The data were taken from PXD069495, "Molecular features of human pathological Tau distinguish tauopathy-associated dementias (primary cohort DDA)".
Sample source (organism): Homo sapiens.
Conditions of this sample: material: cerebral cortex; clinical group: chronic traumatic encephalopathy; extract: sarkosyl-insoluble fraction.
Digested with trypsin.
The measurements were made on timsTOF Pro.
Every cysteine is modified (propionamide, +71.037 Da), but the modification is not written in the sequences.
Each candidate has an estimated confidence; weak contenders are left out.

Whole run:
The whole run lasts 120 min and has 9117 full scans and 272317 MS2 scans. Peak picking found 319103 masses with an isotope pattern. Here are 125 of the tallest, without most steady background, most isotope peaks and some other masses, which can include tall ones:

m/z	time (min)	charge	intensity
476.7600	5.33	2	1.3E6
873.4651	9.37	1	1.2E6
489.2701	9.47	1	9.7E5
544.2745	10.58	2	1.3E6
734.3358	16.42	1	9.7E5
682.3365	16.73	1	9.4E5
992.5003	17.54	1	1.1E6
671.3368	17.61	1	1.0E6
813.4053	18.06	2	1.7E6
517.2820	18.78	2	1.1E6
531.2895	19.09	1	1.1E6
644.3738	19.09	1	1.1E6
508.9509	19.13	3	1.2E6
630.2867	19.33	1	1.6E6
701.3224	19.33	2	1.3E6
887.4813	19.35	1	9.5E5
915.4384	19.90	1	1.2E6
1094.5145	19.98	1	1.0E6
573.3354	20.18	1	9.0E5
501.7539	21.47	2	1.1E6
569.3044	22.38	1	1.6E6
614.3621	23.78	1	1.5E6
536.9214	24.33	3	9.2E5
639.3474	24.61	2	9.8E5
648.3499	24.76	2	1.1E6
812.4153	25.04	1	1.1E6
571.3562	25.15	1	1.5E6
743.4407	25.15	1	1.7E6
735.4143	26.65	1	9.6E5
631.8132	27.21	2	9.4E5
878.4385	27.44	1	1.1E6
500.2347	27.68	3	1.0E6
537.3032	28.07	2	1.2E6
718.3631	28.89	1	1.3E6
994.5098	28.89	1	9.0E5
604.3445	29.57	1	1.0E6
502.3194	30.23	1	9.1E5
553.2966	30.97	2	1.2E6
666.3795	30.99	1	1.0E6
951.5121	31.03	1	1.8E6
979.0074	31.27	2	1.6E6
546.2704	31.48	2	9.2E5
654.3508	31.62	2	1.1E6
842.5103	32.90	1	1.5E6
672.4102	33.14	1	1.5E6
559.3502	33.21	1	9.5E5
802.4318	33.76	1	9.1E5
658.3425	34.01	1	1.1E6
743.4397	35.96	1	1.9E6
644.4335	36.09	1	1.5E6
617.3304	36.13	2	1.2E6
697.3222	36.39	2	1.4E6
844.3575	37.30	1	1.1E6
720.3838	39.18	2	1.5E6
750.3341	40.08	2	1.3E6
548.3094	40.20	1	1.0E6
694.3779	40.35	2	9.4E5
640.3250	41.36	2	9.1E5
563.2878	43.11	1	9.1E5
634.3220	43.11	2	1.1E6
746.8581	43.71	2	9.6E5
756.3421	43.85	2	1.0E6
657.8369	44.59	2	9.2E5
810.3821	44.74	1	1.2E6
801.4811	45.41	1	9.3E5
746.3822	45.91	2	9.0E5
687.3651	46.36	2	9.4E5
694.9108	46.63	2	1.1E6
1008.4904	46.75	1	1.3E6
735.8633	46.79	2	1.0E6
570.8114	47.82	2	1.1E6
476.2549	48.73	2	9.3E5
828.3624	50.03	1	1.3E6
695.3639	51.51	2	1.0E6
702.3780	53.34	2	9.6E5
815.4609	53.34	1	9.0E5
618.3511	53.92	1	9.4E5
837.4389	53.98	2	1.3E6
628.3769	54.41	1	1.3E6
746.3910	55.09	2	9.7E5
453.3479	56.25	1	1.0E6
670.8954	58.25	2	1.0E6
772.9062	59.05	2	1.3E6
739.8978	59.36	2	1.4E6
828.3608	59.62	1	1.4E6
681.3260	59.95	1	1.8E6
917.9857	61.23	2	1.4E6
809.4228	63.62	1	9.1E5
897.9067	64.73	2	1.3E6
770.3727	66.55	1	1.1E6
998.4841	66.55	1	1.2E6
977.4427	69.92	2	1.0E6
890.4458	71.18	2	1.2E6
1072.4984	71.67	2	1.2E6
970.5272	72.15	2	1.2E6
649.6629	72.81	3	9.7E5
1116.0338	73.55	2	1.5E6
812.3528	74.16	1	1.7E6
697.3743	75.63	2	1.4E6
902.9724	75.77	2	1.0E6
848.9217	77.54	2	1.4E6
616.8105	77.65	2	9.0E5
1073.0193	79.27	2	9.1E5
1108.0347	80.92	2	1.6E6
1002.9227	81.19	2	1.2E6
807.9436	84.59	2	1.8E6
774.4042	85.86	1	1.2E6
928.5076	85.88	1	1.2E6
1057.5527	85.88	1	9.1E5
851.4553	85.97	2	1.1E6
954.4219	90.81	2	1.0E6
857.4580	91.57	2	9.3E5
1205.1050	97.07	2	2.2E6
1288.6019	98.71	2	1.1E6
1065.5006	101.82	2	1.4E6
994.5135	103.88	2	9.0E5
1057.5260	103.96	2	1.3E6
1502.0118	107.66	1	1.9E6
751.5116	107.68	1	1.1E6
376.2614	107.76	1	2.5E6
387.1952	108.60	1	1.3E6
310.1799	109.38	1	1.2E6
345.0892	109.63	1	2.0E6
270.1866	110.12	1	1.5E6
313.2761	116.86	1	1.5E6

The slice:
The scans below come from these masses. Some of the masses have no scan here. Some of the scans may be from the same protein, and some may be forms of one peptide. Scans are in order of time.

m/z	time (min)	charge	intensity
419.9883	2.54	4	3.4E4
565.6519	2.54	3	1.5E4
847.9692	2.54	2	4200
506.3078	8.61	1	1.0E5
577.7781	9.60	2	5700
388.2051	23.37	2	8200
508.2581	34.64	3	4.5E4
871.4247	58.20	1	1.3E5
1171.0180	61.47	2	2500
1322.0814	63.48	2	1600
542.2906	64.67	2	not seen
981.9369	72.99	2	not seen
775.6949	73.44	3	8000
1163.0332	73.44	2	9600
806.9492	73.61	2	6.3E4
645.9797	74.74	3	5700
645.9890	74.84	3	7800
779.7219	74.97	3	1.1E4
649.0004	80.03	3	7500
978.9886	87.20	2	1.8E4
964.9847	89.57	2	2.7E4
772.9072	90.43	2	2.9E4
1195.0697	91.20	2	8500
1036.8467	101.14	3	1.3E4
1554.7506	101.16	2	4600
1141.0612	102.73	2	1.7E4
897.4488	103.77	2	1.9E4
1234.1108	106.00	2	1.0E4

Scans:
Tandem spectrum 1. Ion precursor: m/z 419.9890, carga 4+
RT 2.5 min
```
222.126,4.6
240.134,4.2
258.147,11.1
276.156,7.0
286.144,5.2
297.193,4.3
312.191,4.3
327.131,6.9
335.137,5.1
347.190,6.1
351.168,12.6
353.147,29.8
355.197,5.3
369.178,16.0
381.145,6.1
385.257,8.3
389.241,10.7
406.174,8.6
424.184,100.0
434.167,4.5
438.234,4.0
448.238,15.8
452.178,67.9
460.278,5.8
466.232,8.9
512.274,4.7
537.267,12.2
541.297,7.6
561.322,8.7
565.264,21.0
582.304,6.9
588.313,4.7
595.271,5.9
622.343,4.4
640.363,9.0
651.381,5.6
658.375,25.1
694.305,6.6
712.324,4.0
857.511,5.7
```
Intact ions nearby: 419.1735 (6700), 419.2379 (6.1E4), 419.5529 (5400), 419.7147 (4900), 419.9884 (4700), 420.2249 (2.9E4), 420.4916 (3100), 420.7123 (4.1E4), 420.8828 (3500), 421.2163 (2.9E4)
Ranking:
#1 [Glu->pyro-Glu]-EKEPEKPAKPLTAEK (prob. 0.65)
Source protein: Stromal membrane-associated protein 1 (SMAP1, Q8IYB5), if the peptide is right
Fragment ions: y2 276.156 | y3 347.190 | y4 448.238 | y5 561.322 | y6 658.375 | y8 857.511 | b2 240.134 | b3 369.178 | b4 466.232 | b5 595.271 | y2-H2O 258.147 | y6-H2O 640.363 | b2-H2O 222.126 | b3-H2O 351.168 | a4 438.234 | int KPA 297.193 | int PLT 312.191 | int KEP 355.197 | int PLTAE 512.274 | int PEKPAK 651.381

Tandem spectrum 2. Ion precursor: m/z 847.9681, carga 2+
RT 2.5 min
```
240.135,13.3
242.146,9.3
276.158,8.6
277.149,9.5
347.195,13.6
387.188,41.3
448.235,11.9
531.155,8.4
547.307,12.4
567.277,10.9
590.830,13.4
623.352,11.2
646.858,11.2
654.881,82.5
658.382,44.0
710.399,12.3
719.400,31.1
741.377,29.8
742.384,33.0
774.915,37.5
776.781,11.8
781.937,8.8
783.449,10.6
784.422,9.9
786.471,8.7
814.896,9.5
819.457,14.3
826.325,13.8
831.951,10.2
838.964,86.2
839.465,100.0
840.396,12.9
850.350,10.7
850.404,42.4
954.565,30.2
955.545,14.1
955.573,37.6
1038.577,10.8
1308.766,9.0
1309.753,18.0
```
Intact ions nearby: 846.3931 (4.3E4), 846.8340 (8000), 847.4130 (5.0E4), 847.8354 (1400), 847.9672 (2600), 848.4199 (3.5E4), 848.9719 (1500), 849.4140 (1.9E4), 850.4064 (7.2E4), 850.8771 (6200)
Ranking:
#1 EKEPEKPAKPLTAEK (prob. 0.99)
Source protein: Stromal membrane-associated protein 1 (SMAP1, Q8IYB5)
Fragment ions: y2 276.158 | y3 347.195 | y4 448.235 | y6 658.382 | y7 786.471 | y9 954.565 | y12 1308.766 | y12²⁺ 654.881 | y13²⁺ 719.400 | y14²⁺ 783.449 | b3 387.188 | b6 741.377 | b13²⁺ 710.399 | b14²⁺ 774.915 | b2-H2O 240.135 | precursor-H2O²⁺ 838.964 | precursor-NH3²⁺ 839.465

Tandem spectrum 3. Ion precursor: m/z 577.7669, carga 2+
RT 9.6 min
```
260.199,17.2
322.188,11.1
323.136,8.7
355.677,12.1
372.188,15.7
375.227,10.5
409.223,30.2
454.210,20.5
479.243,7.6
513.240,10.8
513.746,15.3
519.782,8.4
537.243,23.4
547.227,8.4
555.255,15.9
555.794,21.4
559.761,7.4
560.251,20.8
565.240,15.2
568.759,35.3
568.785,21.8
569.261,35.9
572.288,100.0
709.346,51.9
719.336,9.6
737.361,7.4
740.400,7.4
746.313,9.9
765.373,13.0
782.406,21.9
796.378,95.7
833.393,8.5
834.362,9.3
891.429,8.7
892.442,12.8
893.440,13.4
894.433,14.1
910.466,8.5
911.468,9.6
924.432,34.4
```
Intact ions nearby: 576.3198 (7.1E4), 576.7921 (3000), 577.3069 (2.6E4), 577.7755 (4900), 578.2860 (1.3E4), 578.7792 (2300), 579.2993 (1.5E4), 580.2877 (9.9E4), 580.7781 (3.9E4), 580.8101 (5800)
Ranking:
#1 ETQSHYSFR (prob. 0.99)
Source protein: Protocadherin-19 (PCDH19, Q8TAB3)
Fragment ions: y2 322.188 | y3 409.223 | y4 572.288 | y5 709.346 | y6 796.378 | y7 924.432 | y8²⁺ 513.240 | b6 746.313 | y4-NH3 555.255 | y7-NH3²⁺ 454.210 | b5-H2O 565.240 | precursor-H2O²⁺ 568.759 | precursor-NH3²⁺ 569.261

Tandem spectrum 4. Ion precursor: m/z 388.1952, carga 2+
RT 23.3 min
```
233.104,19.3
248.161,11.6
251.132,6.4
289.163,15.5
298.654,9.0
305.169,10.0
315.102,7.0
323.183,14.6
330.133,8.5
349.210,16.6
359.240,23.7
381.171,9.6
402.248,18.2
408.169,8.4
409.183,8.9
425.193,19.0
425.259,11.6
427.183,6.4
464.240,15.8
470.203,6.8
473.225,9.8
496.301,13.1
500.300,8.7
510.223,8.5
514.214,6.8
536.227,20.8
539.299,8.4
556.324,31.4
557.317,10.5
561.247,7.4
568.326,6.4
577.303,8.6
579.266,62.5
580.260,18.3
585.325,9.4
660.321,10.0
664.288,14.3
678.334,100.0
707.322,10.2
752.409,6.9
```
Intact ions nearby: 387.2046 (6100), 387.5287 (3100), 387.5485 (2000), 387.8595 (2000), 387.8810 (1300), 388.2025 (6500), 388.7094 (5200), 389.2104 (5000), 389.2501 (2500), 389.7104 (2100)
Ranking:
#1 PVDDTTK (prob. 0.99)
Source protein: Adenylate kinase isoenzyme 5 (AK5, Q9Y6K8)
Fragment ions: y2 248.161 | y3 349.210 | y4 464.240 | y5 579.266 | y6 678.334 | b4 427.183 | y5-H2O 561.247 | y6-H2O 660.321 | b5-H2O 510.223 | int VDD 330.133

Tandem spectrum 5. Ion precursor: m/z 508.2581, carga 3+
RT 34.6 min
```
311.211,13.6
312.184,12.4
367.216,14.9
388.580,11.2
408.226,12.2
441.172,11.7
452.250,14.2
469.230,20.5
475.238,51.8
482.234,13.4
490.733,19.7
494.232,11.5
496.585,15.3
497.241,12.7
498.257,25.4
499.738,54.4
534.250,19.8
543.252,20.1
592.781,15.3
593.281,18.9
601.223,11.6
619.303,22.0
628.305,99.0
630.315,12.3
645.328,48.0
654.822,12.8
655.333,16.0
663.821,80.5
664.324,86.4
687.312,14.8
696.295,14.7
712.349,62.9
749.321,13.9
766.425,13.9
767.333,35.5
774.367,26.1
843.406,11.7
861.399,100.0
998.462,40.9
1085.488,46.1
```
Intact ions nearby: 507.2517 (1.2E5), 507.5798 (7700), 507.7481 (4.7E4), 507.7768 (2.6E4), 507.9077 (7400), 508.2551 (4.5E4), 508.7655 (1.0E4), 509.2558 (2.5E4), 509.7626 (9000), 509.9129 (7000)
Ranking:
#1 VPAAVSHSEFWHR (prob. 0.99)
Source protein: BSD domain-containing protein 1 (BSDC1, Q9NW68)
Fragment ions: y2 312.184 | y3 498.257 | y4 645.328 | y5 774.367 | y6 861.399 | y7 998.462 | y7²⁺ 499.738 | y8 1085.488 | y8²⁺ 543.252 | y9²⁺ 592.781 | y10²⁺ 628.305 | y11²⁺ 663.821 | y12²⁺ 712.349 | y12³⁺ 475.238 | y6-H2O 843.406 | y7-H2O²⁺ 490.733 | y8-H2O²⁺ 534.250 | y10-H2O²⁺ 619.303 | y11-H2O²⁺ 654.822 | int SHSE 441.172 | y9²⁺+i 593.281 | y11²⁺+i 664.324

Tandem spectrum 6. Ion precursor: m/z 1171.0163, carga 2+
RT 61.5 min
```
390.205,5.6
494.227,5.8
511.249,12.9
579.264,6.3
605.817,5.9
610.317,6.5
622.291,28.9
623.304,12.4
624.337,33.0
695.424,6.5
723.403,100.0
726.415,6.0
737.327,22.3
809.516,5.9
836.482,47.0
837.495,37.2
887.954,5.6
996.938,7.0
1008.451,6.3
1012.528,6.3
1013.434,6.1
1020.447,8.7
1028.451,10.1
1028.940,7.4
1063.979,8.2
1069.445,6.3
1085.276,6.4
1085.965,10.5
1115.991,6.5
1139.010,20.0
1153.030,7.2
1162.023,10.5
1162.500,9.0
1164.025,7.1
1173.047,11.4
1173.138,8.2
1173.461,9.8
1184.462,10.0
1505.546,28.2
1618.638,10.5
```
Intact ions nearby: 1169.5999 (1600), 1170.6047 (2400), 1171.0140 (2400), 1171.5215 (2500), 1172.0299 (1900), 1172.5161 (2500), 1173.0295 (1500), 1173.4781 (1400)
Ranking:
#1 IGDPQLVICM[Oxidation]DCSADTMTNR (prob. 0.99)
Source protein: Adenylate kinase isoenzyme 5 (AK5, Q9Y6K8)
Fragment ions: y3 390.205 | y5 622.291 | y6 737.327 | y9 1069.445 | y10 1184.462 | y12 1505.546 | y13 1618.638 | y17²⁺ 1028.451 | y18²⁺ 1085.965 | b5 511.249 | b6 624.337 | b7 723.403 | b8 836.482 | b5-NH3 494.227 | precursor-H2O²⁺ 1162.023 | precursor-NH3²⁺ 1162.500

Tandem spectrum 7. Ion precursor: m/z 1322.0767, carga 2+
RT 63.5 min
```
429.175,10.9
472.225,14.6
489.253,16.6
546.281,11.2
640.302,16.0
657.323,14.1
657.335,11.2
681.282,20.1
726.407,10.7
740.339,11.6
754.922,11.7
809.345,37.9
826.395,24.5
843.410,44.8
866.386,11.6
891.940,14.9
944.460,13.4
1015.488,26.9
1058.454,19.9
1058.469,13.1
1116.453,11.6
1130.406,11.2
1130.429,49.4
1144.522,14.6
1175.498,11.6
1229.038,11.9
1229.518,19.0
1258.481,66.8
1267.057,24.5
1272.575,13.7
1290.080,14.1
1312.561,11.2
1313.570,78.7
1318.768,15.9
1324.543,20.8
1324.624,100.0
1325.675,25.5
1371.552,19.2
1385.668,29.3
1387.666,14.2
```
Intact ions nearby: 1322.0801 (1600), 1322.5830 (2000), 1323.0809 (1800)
Ranking:
#1 SVNLDQWTAEQIQCM[Oxidation]QDM[Oxidation]GNTK (prob. 0.99)
Source protein: Stromal membrane-associated protein 1 (SMAP1, Q8IYB5)
Fragment ions: y6 681.282 | y7 809.345 | y9 1130.429 | y10 1258.481 | y11 1371.552 | y20²⁺ 1229.038 | b6 657.323 | b7 843.410 | b8 944.460 | b9 1015.488 | b10 1144.522 | b11 1272.575 | b12 1385.668 | b6-NH3 640.302 | precursor-CH4SO²⁺ 1290.080 | precursor-NH3²⁺ 1313.570

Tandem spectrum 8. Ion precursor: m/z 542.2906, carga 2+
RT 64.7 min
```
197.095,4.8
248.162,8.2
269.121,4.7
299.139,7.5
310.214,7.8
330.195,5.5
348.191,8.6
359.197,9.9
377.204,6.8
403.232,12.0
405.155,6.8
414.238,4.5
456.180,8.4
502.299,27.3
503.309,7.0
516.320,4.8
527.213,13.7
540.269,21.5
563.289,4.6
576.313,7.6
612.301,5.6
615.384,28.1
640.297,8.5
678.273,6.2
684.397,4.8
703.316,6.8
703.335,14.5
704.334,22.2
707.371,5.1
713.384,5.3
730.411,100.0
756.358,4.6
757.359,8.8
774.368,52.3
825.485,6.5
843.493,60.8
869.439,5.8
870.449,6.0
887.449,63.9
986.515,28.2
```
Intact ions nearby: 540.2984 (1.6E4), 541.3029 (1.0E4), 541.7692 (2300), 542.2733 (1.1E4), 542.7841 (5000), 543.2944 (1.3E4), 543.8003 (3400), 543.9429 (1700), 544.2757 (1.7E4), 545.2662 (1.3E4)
Ranking:
#1 PVIAYYETK (prob. 0.99)
Source protein: Adenylate kinase isoenzyme 5 (AK5, Q9Y6K8)
Fragment ions: y2 248.162 | y3 377.204 | y4 540.269 | y5 703.335 | y6 774.368 | y7 887.449 | y8 986.515 | b3 310.214 | b6 707.371 | y3-H2O 359.197 | y6-H2O 756.358 | y7-H2O 869.439 | int IAY 348.191 | int YYE 456.180 | int AYYE 527.213 | y7-H2O+i 870.449

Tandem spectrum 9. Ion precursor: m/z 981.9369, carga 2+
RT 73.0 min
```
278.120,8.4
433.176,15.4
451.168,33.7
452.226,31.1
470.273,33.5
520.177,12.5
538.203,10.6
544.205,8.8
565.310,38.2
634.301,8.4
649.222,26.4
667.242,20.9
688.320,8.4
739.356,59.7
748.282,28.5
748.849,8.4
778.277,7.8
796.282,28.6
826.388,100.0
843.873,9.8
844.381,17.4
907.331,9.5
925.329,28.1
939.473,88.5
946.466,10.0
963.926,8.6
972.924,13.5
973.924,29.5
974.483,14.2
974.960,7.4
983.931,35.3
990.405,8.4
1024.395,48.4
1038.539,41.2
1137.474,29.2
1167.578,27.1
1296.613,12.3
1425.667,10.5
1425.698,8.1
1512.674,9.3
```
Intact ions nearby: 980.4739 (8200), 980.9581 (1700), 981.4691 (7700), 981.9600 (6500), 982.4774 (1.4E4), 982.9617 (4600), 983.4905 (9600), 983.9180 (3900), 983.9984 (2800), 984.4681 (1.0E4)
Ranking:
#1 FECSEEEVLSCLYNR (prob. 0.99)
Source protein: 5'-AMP-activated protein kinase catalytic subunit alpha-1 (PRKAA1, Q13131)
Fragment ions: y3 452.226 | y4 565.310 | y5 739.356 | y6 826.388 | y7 939.473 | y8 1038.539 | y9 1167.578 | y10 1296.613 | y11 1425.667 | y13²⁺ 843.873 | b3 451.168 | b4 538.203 | b5 667.242 | b6 796.282 | b7 925.329 | b8 1024.395 | b9 1137.474 | b5-H2O 649.222 | b6-H2O 778.277 | precursor-H2O²⁺ 972.924 | y13²⁺+i 844.381

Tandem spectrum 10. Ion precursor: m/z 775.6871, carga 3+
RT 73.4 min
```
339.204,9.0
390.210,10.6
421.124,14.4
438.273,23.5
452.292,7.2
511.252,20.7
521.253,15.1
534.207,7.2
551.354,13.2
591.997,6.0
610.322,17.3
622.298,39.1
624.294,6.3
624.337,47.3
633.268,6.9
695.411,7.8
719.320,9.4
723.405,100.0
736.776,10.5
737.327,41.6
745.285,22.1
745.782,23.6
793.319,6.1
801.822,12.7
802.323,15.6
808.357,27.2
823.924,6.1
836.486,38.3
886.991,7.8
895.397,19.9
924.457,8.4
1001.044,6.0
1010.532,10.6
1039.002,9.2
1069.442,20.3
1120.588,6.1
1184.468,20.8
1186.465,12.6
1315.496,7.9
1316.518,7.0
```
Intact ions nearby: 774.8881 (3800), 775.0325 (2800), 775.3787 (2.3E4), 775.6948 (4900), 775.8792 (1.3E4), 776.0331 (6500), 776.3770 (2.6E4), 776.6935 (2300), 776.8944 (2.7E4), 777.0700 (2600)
Against scan 6, the neutral mass is about 15.98 Da lighter. Recurring here: that scan's b6, b7, b8, y3, y5, y6, y9 and y10.
Ranking:
#1 IGDPQLVICMDCSADTMTNR (prob. 0.99)
Source protein: Adenylate kinase isoenzyme 5 (AK5, Q9Y6K8)
Fragment ions: y3 390.210 | y4 521.253 | y5 622.298 | y6 737.327 | y7 808.357 | y8 895.397 | y9 1069.442 | y10 1184.468 | y11 1315.496 | y12²⁺ 745.285 | y13²⁺ 801.822 | b5 511.252 | b6 624.337 | b7 723.405 | b8 836.486 | b9 1010.532 | y6-H2O 719.320 | y12-NH3²⁺ 736.776 | y13-NH3²⁺ 793.319 | a7 695.411 | int PQL 339.204 | int CMD 421.124 | int PQLV 438.273 | int ICMD 534.207 | int PQLVI 551.354 | y12²⁺+i 745.782 | y13²⁺+i 802.323

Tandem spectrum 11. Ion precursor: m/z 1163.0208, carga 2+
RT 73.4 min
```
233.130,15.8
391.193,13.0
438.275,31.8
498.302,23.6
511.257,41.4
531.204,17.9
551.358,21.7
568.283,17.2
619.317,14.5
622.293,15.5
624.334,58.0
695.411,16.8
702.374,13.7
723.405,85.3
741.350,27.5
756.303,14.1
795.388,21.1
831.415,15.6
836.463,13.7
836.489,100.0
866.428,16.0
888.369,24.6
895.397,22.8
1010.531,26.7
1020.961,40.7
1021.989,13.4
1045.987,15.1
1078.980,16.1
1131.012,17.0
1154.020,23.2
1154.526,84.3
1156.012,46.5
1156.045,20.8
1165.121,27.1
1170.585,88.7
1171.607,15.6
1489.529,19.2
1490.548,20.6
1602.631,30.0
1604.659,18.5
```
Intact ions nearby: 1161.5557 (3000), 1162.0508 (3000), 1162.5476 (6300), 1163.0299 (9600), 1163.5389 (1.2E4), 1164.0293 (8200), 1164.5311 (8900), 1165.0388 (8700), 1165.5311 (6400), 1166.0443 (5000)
The same neutral mass as scan 10, at another charge and at about the same time. Shared peaks include scan 10's b5, b6, b7, b8, b9, y5 and y8.
Ranking:
#1 IGDPQLVICMDCSADTMTNR (prob. 0.90)
Source protein: Adenylate kinase isoenzyme 5 (AK5, Q9Y6K8)
Fragment ions: y5 622.293 | y8 895.397 | y12 1489.529 | y13 1602.631 | b5 511.257 | b6 624.334 | b7 723.405 | b8 836.489 | b9 1010.531 | a7 695.411 | precursor-H2O²⁺ 1154.020 | precursor-NH3²⁺ 1154.526 | int PQLVI 551.358

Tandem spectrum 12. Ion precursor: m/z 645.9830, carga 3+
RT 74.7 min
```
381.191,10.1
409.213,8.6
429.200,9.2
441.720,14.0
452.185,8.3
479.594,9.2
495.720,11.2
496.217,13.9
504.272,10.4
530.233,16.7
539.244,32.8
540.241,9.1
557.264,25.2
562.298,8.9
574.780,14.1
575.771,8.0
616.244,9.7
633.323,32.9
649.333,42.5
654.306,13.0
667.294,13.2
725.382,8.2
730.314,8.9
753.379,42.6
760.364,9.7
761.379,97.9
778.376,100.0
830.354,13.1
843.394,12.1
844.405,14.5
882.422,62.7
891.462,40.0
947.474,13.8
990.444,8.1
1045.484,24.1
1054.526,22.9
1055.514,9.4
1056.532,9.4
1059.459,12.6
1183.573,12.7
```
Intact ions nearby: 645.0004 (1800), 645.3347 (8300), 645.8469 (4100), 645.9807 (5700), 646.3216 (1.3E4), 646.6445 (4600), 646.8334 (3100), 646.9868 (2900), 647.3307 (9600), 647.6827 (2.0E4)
Ranking:
#1 SKPEDPVEYLESCLQK (prob. 0.99)
Source protein: Adenylate kinase isoenzyme 5 (AK5, Q9Y6K8)
Fragment ions: y4 562.298 | y5 649.333 | y6 778.376 | y7 891.462 | y8 1054.526 | y9 1183.573 | b5 557.264 | b6 654.306 | b7 753.379 | b8 882.422 | b8²⁺ 441.720 | b9 1045.484 | y6-H2O 760.364 | b5-H2O 539.244 | a7 725.382 | int PEDPVE 667.294

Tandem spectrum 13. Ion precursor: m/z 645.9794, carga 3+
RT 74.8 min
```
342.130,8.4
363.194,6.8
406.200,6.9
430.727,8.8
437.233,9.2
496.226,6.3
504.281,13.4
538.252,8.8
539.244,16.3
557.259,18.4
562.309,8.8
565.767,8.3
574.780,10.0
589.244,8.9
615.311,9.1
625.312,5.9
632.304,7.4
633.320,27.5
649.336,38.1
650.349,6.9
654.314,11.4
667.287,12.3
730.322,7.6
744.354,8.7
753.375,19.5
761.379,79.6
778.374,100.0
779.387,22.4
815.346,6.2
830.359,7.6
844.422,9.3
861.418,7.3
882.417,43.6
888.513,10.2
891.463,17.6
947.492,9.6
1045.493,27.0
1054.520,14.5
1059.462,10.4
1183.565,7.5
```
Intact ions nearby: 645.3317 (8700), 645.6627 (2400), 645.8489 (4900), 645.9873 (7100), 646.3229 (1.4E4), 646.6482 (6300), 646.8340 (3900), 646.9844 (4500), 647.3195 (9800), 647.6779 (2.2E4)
The same precursor as scan 12 and at about the same time. The peaks in common include scan 12's b8, b9, y4, y5, y6, y7, y8 and y9.
Ranking:
#1 SKPEDPVEYLESCLQK (prob. 0.90)
Source protein: Adenylate kinase isoenzyme 5 (AK5, Q9Y6K8)
Fragment ions: y4 562.309 | y5 649.336 | y6 778.374 | y7 891.463 | y8 1054.520 | y9 1183.565 | b5 557.259 | b6 654.314 | b7 753.375 | b8 882.417 | b9 1045.493 | y5-NH3 632.304 | y7-H2O²⁺ 437.233 | y10-NH3²⁺ 633.320 | b5-H2O 539.244 | int PED 342.130 | int EYL 406.200 | int PEDPV 538.252

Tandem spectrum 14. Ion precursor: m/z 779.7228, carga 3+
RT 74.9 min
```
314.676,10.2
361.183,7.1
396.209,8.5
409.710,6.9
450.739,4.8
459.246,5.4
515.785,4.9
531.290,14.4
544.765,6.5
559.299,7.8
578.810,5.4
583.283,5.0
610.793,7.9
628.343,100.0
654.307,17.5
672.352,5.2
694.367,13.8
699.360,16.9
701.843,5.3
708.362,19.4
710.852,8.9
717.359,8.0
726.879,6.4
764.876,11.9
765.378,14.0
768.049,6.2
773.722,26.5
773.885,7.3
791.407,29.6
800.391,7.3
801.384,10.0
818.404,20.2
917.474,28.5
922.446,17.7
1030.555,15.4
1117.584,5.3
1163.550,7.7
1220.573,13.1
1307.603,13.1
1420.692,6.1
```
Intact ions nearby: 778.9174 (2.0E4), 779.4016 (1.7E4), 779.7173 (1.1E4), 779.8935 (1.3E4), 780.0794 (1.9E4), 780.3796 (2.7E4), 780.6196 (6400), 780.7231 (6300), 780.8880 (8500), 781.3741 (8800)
Ranking:
#1 CLADGNPPPHFSISKQNPSTR (prob. 0.60)
Source protein: Cell surface glycoprotein MUC18 (MCAM, P43121), if the peptide is right
Fragment ions: y8 917.474 | y8²⁺ 459.246 | y9 1030.555 | y9²⁺ 515.785 | y10 1117.584 | y10²⁺ 559.299 | b11 1220.573 | b12 1307.603 | b12²⁺ 654.307 | b13 1420.692 | b15²⁺ 818.404 | y8-NH3²⁺ 450.739 | b13-H2O²⁺ 701.843 | precursor-H2O³⁺ 773.722

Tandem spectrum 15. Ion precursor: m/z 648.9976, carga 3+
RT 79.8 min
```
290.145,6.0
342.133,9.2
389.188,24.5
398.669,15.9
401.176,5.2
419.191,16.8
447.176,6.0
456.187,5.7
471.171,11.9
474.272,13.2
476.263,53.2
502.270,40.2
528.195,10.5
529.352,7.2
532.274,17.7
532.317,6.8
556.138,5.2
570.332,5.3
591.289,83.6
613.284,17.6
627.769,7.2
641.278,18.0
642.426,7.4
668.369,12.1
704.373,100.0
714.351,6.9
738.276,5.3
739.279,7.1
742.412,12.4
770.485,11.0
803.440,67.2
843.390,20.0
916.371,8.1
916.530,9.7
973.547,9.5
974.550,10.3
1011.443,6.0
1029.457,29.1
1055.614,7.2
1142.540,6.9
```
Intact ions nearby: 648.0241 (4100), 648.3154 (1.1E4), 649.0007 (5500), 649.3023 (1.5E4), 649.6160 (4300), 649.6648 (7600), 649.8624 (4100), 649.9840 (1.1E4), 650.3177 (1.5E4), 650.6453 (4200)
Ranking:
#1 LM[Oxidation]QIPDEEGIVIDGFPR (prob. 0.99)
Source protein: Adenylate kinase isoenzyme 5 (AK5, Q9Y6K8)
Fragment ions: y4 476.263 | y5 591.289 | y6 704.373 | y7 803.440 | y8 916.530 | y9 973.547 | b3 389.188 | b4 502.270 | b6 714.351 | b7 843.390 | b9 1029.457 | b10 1142.540 | b9-H2O 1011.443 | a4 474.272 | int PDE 342.133 | int PDEE 471.171 | int PDEEG 528.195 | int PDEEGI 641.278 | y9+i 974.550

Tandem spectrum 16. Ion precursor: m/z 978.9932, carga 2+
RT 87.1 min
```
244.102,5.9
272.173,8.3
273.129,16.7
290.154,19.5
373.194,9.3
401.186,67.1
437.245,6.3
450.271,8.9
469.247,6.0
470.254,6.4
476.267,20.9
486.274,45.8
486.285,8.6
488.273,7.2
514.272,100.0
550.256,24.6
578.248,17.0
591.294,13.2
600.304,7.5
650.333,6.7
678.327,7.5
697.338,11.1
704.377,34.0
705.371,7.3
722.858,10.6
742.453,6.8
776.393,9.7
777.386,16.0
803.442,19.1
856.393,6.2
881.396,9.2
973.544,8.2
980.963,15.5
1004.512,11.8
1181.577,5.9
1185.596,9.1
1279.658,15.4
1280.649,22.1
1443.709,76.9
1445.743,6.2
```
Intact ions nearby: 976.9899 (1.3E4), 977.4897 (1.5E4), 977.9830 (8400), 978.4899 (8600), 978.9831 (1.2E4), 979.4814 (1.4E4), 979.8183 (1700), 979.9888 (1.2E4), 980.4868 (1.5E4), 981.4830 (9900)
Relative to scan 15, the neutral mass is about 12.00 Da heavier. Recurring here: that scan's y4, y5, y6, y7 and y9. Shifted by that mass: scan 15's b3 to 401.186, b4 to 514.272.
Ranking:
#1 [Formyl]-LMQIPDEEGIVIDGFPR (prob. 0.90)
Source protein: Adenylate kinase isoenzyme 5 (AK5, Q9Y6K8)
Fragment ions: y2 272.173 | y4 476.267 | y5 591.294 | y6 704.377 | y7 803.442 | y9 973.544 | y13 1443.709 | b2 273.129 | b3 401.186 | b4 514.272 | a3 373.194 | a4 486.274

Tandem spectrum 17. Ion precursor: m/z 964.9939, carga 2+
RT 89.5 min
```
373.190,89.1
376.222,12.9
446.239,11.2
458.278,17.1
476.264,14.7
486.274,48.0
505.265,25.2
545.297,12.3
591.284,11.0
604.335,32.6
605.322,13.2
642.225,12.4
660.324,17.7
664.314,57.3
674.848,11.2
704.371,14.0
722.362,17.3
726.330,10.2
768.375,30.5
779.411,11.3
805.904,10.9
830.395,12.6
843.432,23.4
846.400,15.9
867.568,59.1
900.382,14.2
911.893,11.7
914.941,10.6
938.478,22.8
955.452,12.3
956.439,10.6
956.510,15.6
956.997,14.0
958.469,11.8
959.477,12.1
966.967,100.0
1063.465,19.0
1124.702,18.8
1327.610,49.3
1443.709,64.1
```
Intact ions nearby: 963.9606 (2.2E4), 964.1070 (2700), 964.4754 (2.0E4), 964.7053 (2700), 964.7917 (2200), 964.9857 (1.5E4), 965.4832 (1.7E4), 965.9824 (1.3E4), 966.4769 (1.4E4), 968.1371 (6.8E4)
Relative to scan 15, the neutral mass is about 16.00 Da lighter. The peaks in common include that scan's y4, y5 and y6. Moved by the same mass: that scan's b3 to 373.190, b4 to 486.274.
Ranking:
#1 LMQIPDEEGIVIDGFPR (prob. 0.90)
Source protein: Adenylate kinase isoenzyme 5 (AK5, Q9Y6K8)
Fragment ions: y4 476.264 | y5 591.284 | y6 704.371 | y13 1443.709 | y13²⁺ 722.362 | b3 373.190 | b4 486.274 | b8 956.439 | y9-NH3 956.510 | a4 458.278

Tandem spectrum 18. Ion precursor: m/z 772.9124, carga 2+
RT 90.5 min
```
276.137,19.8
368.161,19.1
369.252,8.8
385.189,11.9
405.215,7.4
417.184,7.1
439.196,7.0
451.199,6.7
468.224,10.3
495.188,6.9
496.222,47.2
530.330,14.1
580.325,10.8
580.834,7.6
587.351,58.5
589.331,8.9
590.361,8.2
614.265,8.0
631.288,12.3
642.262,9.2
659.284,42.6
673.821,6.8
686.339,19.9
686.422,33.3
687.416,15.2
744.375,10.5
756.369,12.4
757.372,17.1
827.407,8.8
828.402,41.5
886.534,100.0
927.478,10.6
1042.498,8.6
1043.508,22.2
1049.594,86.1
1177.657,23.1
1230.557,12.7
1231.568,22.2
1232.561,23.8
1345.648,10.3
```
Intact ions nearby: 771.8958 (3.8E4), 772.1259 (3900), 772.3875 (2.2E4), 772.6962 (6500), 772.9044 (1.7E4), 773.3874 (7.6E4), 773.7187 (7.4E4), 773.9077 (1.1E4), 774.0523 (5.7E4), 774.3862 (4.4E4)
Ranking:
#1 YGFQYISVGELLR (prob. 0.99)
Source protein: Adenylate kinase isoenzyme 5 (AK5, Q9Y6K8)
Fragment ions: y4 530.330 | y5 587.351 | y6 686.422 | y8 886.534 | y9 1049.594 | y10 1177.657 | y10²⁺ 589.331 | b3 368.161 | b4 496.222 | b5 659.284 | y10-H2O²⁺ 580.325 | b5-NH3 642.262 | a4 468.224 | a5 631.288 | int QYI 405.215 | int FQY 439.196

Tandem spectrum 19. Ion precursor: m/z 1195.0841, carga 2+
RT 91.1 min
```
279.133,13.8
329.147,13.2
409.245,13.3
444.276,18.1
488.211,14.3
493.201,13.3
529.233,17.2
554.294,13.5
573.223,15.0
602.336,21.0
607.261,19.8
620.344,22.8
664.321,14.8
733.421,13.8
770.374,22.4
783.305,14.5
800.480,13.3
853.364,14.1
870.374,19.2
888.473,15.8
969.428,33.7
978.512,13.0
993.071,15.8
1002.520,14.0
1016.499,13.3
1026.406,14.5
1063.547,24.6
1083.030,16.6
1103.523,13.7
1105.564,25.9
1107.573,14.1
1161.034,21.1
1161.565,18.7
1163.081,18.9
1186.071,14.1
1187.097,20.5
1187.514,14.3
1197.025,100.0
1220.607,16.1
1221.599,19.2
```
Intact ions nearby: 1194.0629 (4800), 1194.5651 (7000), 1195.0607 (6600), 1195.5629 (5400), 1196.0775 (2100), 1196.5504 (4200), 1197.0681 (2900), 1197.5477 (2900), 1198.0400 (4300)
Ranking:
#1 DM[Oxidation]PVFTYVSINPNSGDIYALR as its M+1 isotope (prob. 0.35)
#2 DM[Oxidation]PVFTYVSIN[Deamidated]PNSGDIYALR (prob. 0.05)
Source protein: Protocadherin-19 (PCDH19, Q8TAB3), if the peptide is right
Fragment ions under the best match: y10 1105.564 | y19²⁺ 1063.547 | b7 870.374 | b8 969.428 | precursor-NH3²⁺ 1186.071

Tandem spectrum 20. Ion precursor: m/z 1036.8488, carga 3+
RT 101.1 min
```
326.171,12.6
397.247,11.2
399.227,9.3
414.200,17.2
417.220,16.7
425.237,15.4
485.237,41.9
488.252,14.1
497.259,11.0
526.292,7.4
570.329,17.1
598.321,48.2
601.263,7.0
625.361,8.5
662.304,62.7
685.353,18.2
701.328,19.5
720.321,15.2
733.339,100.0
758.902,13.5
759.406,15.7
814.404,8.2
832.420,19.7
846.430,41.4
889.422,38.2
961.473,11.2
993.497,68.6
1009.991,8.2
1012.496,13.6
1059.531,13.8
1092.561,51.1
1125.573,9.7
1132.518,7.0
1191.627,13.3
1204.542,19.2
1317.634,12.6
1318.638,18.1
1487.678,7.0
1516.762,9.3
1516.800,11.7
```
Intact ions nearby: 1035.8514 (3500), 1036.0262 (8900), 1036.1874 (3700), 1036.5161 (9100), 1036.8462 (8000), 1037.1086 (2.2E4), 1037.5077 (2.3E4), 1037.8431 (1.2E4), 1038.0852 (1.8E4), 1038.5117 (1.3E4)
Ranking:
#1 DVAQALSFEDQICTPDLVVFLACANQR (prob. 0.99)
Source protein: Adenylate kinase isoenzyme 5 (AK5, Q9Y6K8)
Fragment ions: y3 417.220 | y4 488.252 | y5 662.304 | y6 733.339 | y7 846.430 | y8 993.497 | y8²⁺ 497.259 | y9 1092.561 | y10 1191.627 | y13 1516.800 | y13²⁺ 758.902 | b4 414.200 | b5 485.237 | b6 598.321 | b7 685.353 | b8 832.420 | b9 961.473 | b11 1204.542 | b12 1317.634 | b8-H2O 814.404 | a6 570.329 | int PDL 326.171 | y13²⁺+i 759.406 | b12+i 1318.638

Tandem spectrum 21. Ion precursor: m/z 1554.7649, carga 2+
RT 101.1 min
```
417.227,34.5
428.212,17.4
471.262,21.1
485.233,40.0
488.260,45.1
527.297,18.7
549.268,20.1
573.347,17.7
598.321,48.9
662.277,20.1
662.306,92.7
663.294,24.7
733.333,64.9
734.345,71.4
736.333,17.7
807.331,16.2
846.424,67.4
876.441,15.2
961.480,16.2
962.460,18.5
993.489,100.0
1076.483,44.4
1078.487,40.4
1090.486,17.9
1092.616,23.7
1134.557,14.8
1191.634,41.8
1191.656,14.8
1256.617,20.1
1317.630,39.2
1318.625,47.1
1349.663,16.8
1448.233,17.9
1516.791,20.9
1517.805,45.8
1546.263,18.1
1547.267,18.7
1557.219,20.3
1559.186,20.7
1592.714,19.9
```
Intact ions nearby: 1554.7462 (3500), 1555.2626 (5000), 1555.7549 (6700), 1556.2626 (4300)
The same neutral mass as scan 20, at another charge and at about the same time. Recurring here: that scan's y3, y4, y5, y6, y7, y8, y10 and y13.
Ranking:
#1 DVAQALSFEDQICTPDLVVFLACANQR (prob. 0.99)
Source protein: Adenylate kinase isoenzyme 5 (AK5, Q9Y6K8)
Fragment ions: y3 417.227 | y4 488.260 | y5 662.306 | y6 733.333 | y7 846.424 | y8 993.489 | y10 1191.634 | y13 1516.791 | b5 485.233 | b6 598.321 | b9 961.480 | b10 1076.483 | b12 1317.630 | b14 1592.714 | precursor-NH3²⁺ 1546.263 | b12+i 1318.625

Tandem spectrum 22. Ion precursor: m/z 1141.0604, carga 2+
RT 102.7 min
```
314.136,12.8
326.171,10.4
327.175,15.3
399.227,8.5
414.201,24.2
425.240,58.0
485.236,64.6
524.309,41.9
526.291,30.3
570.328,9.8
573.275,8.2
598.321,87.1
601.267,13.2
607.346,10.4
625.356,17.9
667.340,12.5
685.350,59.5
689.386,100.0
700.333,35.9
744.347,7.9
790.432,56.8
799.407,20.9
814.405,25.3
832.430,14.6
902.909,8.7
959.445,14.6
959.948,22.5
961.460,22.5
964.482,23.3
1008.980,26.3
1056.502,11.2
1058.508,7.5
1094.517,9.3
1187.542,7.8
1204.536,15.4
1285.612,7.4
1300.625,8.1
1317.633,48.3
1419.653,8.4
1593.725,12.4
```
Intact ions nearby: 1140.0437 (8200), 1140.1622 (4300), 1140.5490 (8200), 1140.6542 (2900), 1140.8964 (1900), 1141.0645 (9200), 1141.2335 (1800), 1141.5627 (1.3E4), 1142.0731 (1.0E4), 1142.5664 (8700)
Compared with scan 21, this peptide measures about 827.41 Da lighter. The peaks in common include scan 21's b5, b6, b9 and b12. Moved by the same mass: scan 21's y13 to 689.386 (y6 here).
Ranking:
#1 DVAQALSFEDQICTPDLVVF (prob. 0.99)
Source protein: Adenylate kinase isoenzyme 5 (AK5, Q9Y6K8)
Fragment ions: y6 689.386 | y7 790.432 | y8 964.482 | b4 414.201 | b5 485.236 | b6 598.321 | b7 685.350 | b8 832.430 | b9 961.460 | b11 1204.536 | b12 1317.633 | b7-H2O 667.340 | b8-H2O 814.405 | b11-NH3 1187.542 | b12-NH3 1300.625 | a6 570.328 | int TPD 314.136 | int PDL 326.171 | int PDLV 425.240 | int PDLVV 524.309

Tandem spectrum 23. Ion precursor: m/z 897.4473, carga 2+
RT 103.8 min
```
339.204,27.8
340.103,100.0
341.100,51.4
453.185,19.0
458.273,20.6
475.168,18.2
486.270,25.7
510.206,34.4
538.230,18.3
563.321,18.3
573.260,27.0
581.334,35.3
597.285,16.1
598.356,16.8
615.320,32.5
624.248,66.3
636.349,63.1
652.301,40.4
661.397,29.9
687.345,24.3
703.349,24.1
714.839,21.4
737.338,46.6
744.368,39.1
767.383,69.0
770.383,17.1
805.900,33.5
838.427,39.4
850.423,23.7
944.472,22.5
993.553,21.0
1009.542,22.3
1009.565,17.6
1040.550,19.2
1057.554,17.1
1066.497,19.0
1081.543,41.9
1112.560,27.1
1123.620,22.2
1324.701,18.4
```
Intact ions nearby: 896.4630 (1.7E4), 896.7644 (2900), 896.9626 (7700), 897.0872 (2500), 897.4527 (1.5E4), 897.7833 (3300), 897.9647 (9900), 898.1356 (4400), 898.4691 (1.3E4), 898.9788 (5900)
Ranking:
#1 EIPQLFESLLNGLM[Oxidation]C (prob. 0.99)
Source protein: Adenylate kinase isoenzyme 5 (AK5, Q9Y6K8)
Fragment ions: y2 340.103 | y3 453.185 | y4 510.206 | y5 624.248 | y6 737.338 | y7 850.423 | y9 1066.497 | b5 581.334 | b8 944.472 | b9 1057.554 | b5-H2O 563.321 | b9-NH3 1040.550 | b12-NH3 1324.701 | int IPQ 339.204 | int PQLF 486.270 | int PQLFE 615.320

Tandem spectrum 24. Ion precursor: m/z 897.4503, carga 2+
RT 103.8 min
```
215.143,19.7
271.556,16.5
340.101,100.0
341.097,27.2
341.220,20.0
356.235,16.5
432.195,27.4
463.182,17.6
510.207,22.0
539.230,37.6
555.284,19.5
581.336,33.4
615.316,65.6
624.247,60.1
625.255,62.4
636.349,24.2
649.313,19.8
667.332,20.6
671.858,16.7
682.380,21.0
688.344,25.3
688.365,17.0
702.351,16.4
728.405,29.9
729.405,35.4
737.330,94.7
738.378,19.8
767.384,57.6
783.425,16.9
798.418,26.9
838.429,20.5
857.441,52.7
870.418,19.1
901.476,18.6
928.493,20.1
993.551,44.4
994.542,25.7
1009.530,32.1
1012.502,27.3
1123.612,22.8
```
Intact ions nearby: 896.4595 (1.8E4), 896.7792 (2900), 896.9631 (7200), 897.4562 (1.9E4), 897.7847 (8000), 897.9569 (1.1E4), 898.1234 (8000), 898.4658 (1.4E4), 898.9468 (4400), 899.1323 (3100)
The same precursor as scan 23 and at about the same time. Recurring here: that scan's b5, y2, y4, y5 and y6.
Ranking:
#1 EIPQLFESLLNGLM[Oxidation]C (prob. 0.99)
Source protein: Adenylate kinase isoenzyme 5 (AK5, Q9Y6K8)
Fragment ions: y2 340.101 | y4 510.207 | y5 624.247 | y6 737.330 | b5 581.336 | b6 728.405 | b7 857.441 | int LLN 341.220 | int NGLM[Oxidation] 432.195 | int PQLFE 615.316 | int PQLFES 702.351

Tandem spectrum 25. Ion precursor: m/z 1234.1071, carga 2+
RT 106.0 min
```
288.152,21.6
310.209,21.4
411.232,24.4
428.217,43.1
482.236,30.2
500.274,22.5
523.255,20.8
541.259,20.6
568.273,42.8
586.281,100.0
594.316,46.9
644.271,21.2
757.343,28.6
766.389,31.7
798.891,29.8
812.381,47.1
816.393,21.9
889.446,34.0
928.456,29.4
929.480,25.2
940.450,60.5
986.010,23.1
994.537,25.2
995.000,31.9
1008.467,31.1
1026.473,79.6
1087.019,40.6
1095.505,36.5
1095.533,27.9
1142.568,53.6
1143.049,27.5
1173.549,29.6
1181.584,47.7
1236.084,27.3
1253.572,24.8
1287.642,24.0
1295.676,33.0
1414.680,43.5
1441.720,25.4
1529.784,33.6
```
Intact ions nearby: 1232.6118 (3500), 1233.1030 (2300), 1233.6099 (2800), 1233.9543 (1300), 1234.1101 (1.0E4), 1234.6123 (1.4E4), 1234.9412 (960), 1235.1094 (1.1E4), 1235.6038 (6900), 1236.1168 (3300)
Ranking:
#1 INAEGTPEDVFLQLCTAIDSIF (prob. 0.90)
Source protein: Adenylate kinase isoenzyme 5 (AK5, Q9Y6K8)
Fragment ions: y5 594.316 | y7 766.389 | y8 940.450 | y10 1181.584 | y12 1441.720 | b4 428.217 | b6 586.281 | b8 812.381 | b10 1026.473 | b11 1173.549 | b13 1414.680 | b6-H2O 568.273 | b10-H2O 1008.467

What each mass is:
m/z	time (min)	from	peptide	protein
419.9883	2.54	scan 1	[Glu->pyro-Glu]-EKEPEKPAKPLTAEK (uncertain)	SMAP1, if the peptide is right
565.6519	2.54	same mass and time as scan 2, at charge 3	EKEPEKPAKPLTAEK	SMAP1
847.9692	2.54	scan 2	EKEPEKPAKPLTAEK	SMAP1
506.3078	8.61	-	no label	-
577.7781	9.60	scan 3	ETQSHYSFR	PCDH19
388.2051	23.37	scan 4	PVDDTTK	AK5
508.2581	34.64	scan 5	VPAAVSHSEFWHR	BSDC1
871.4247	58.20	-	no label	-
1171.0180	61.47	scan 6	IGDPQLVICM[Oxidation]DCSADTMTNR	AK5
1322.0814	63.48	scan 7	SVNLDQWTAEQIQCM[Oxidation]QDM[Oxidation]GNTK	SMAP1
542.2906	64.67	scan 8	PVIAYYETK	AK5
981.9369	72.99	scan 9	FECSEEEVLSCLYNR	PRKAA1
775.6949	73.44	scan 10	IGDPQLVICMDCSADTMTNR	AK5
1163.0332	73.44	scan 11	IGDPQLVICMDCSADTMTNR	AK5
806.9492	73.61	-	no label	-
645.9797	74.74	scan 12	SKPEDPVEYLESCLQK	AK5
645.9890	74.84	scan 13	SKPEDPVEYLESCLQK	AK5
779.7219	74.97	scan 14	CLADGNPPPHFSISKQNPSTR (uncertain)	MCAM, if the peptide is right
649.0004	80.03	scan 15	LM[Oxidation]QIPDEEGIVIDGFPR	AK5
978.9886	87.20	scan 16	[Formyl]-LMQIPDEEGIVIDGFPR	AK5
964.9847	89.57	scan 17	LMQIPDEEGIVIDGFPR	AK5
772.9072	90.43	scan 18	YGFQYISVGELLR	AK5
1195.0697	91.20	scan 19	DM[Oxidation]PVFTYVSINPNSGDIYALR as its M+1 isotope (only a guess)	PCDH19, if the peptide is right
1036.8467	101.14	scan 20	DVAQALSFEDQICTPDLVVFLACANQR	AK5
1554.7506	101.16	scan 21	DVAQALSFEDQICTPDLVVFLACANQR	AK5
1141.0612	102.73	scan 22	DVAQALSFEDQICTPDLVVF	AK5
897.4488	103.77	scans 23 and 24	EIPQLFESLLNGLM[Oxidation]C	AK5
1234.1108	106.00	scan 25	INAEGTPEDVFLQLCTAIDSIF	AK5

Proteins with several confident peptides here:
- Scans 2 and 7: 2 peptides of Stromal membrane-associated protein 1 (SMAP1, Q8IYB5). These scans cover residues 72-93 and 178-192 of its 467 residues. Scan 1 may belong here too.
- Scans 4, 6, 8, 10, 11, 12, 13, 15, 16, 17, 18, 20, 21, 22, 23, 24 and 25: 10 peptides of Adenylate kinase isoenzyme 5 (AK5, Q9Y6K8). These scans cover residues 14-44, 156-168, 206-249, 477-496, 506-512, 527-535 and 541-562 of its 562 residues.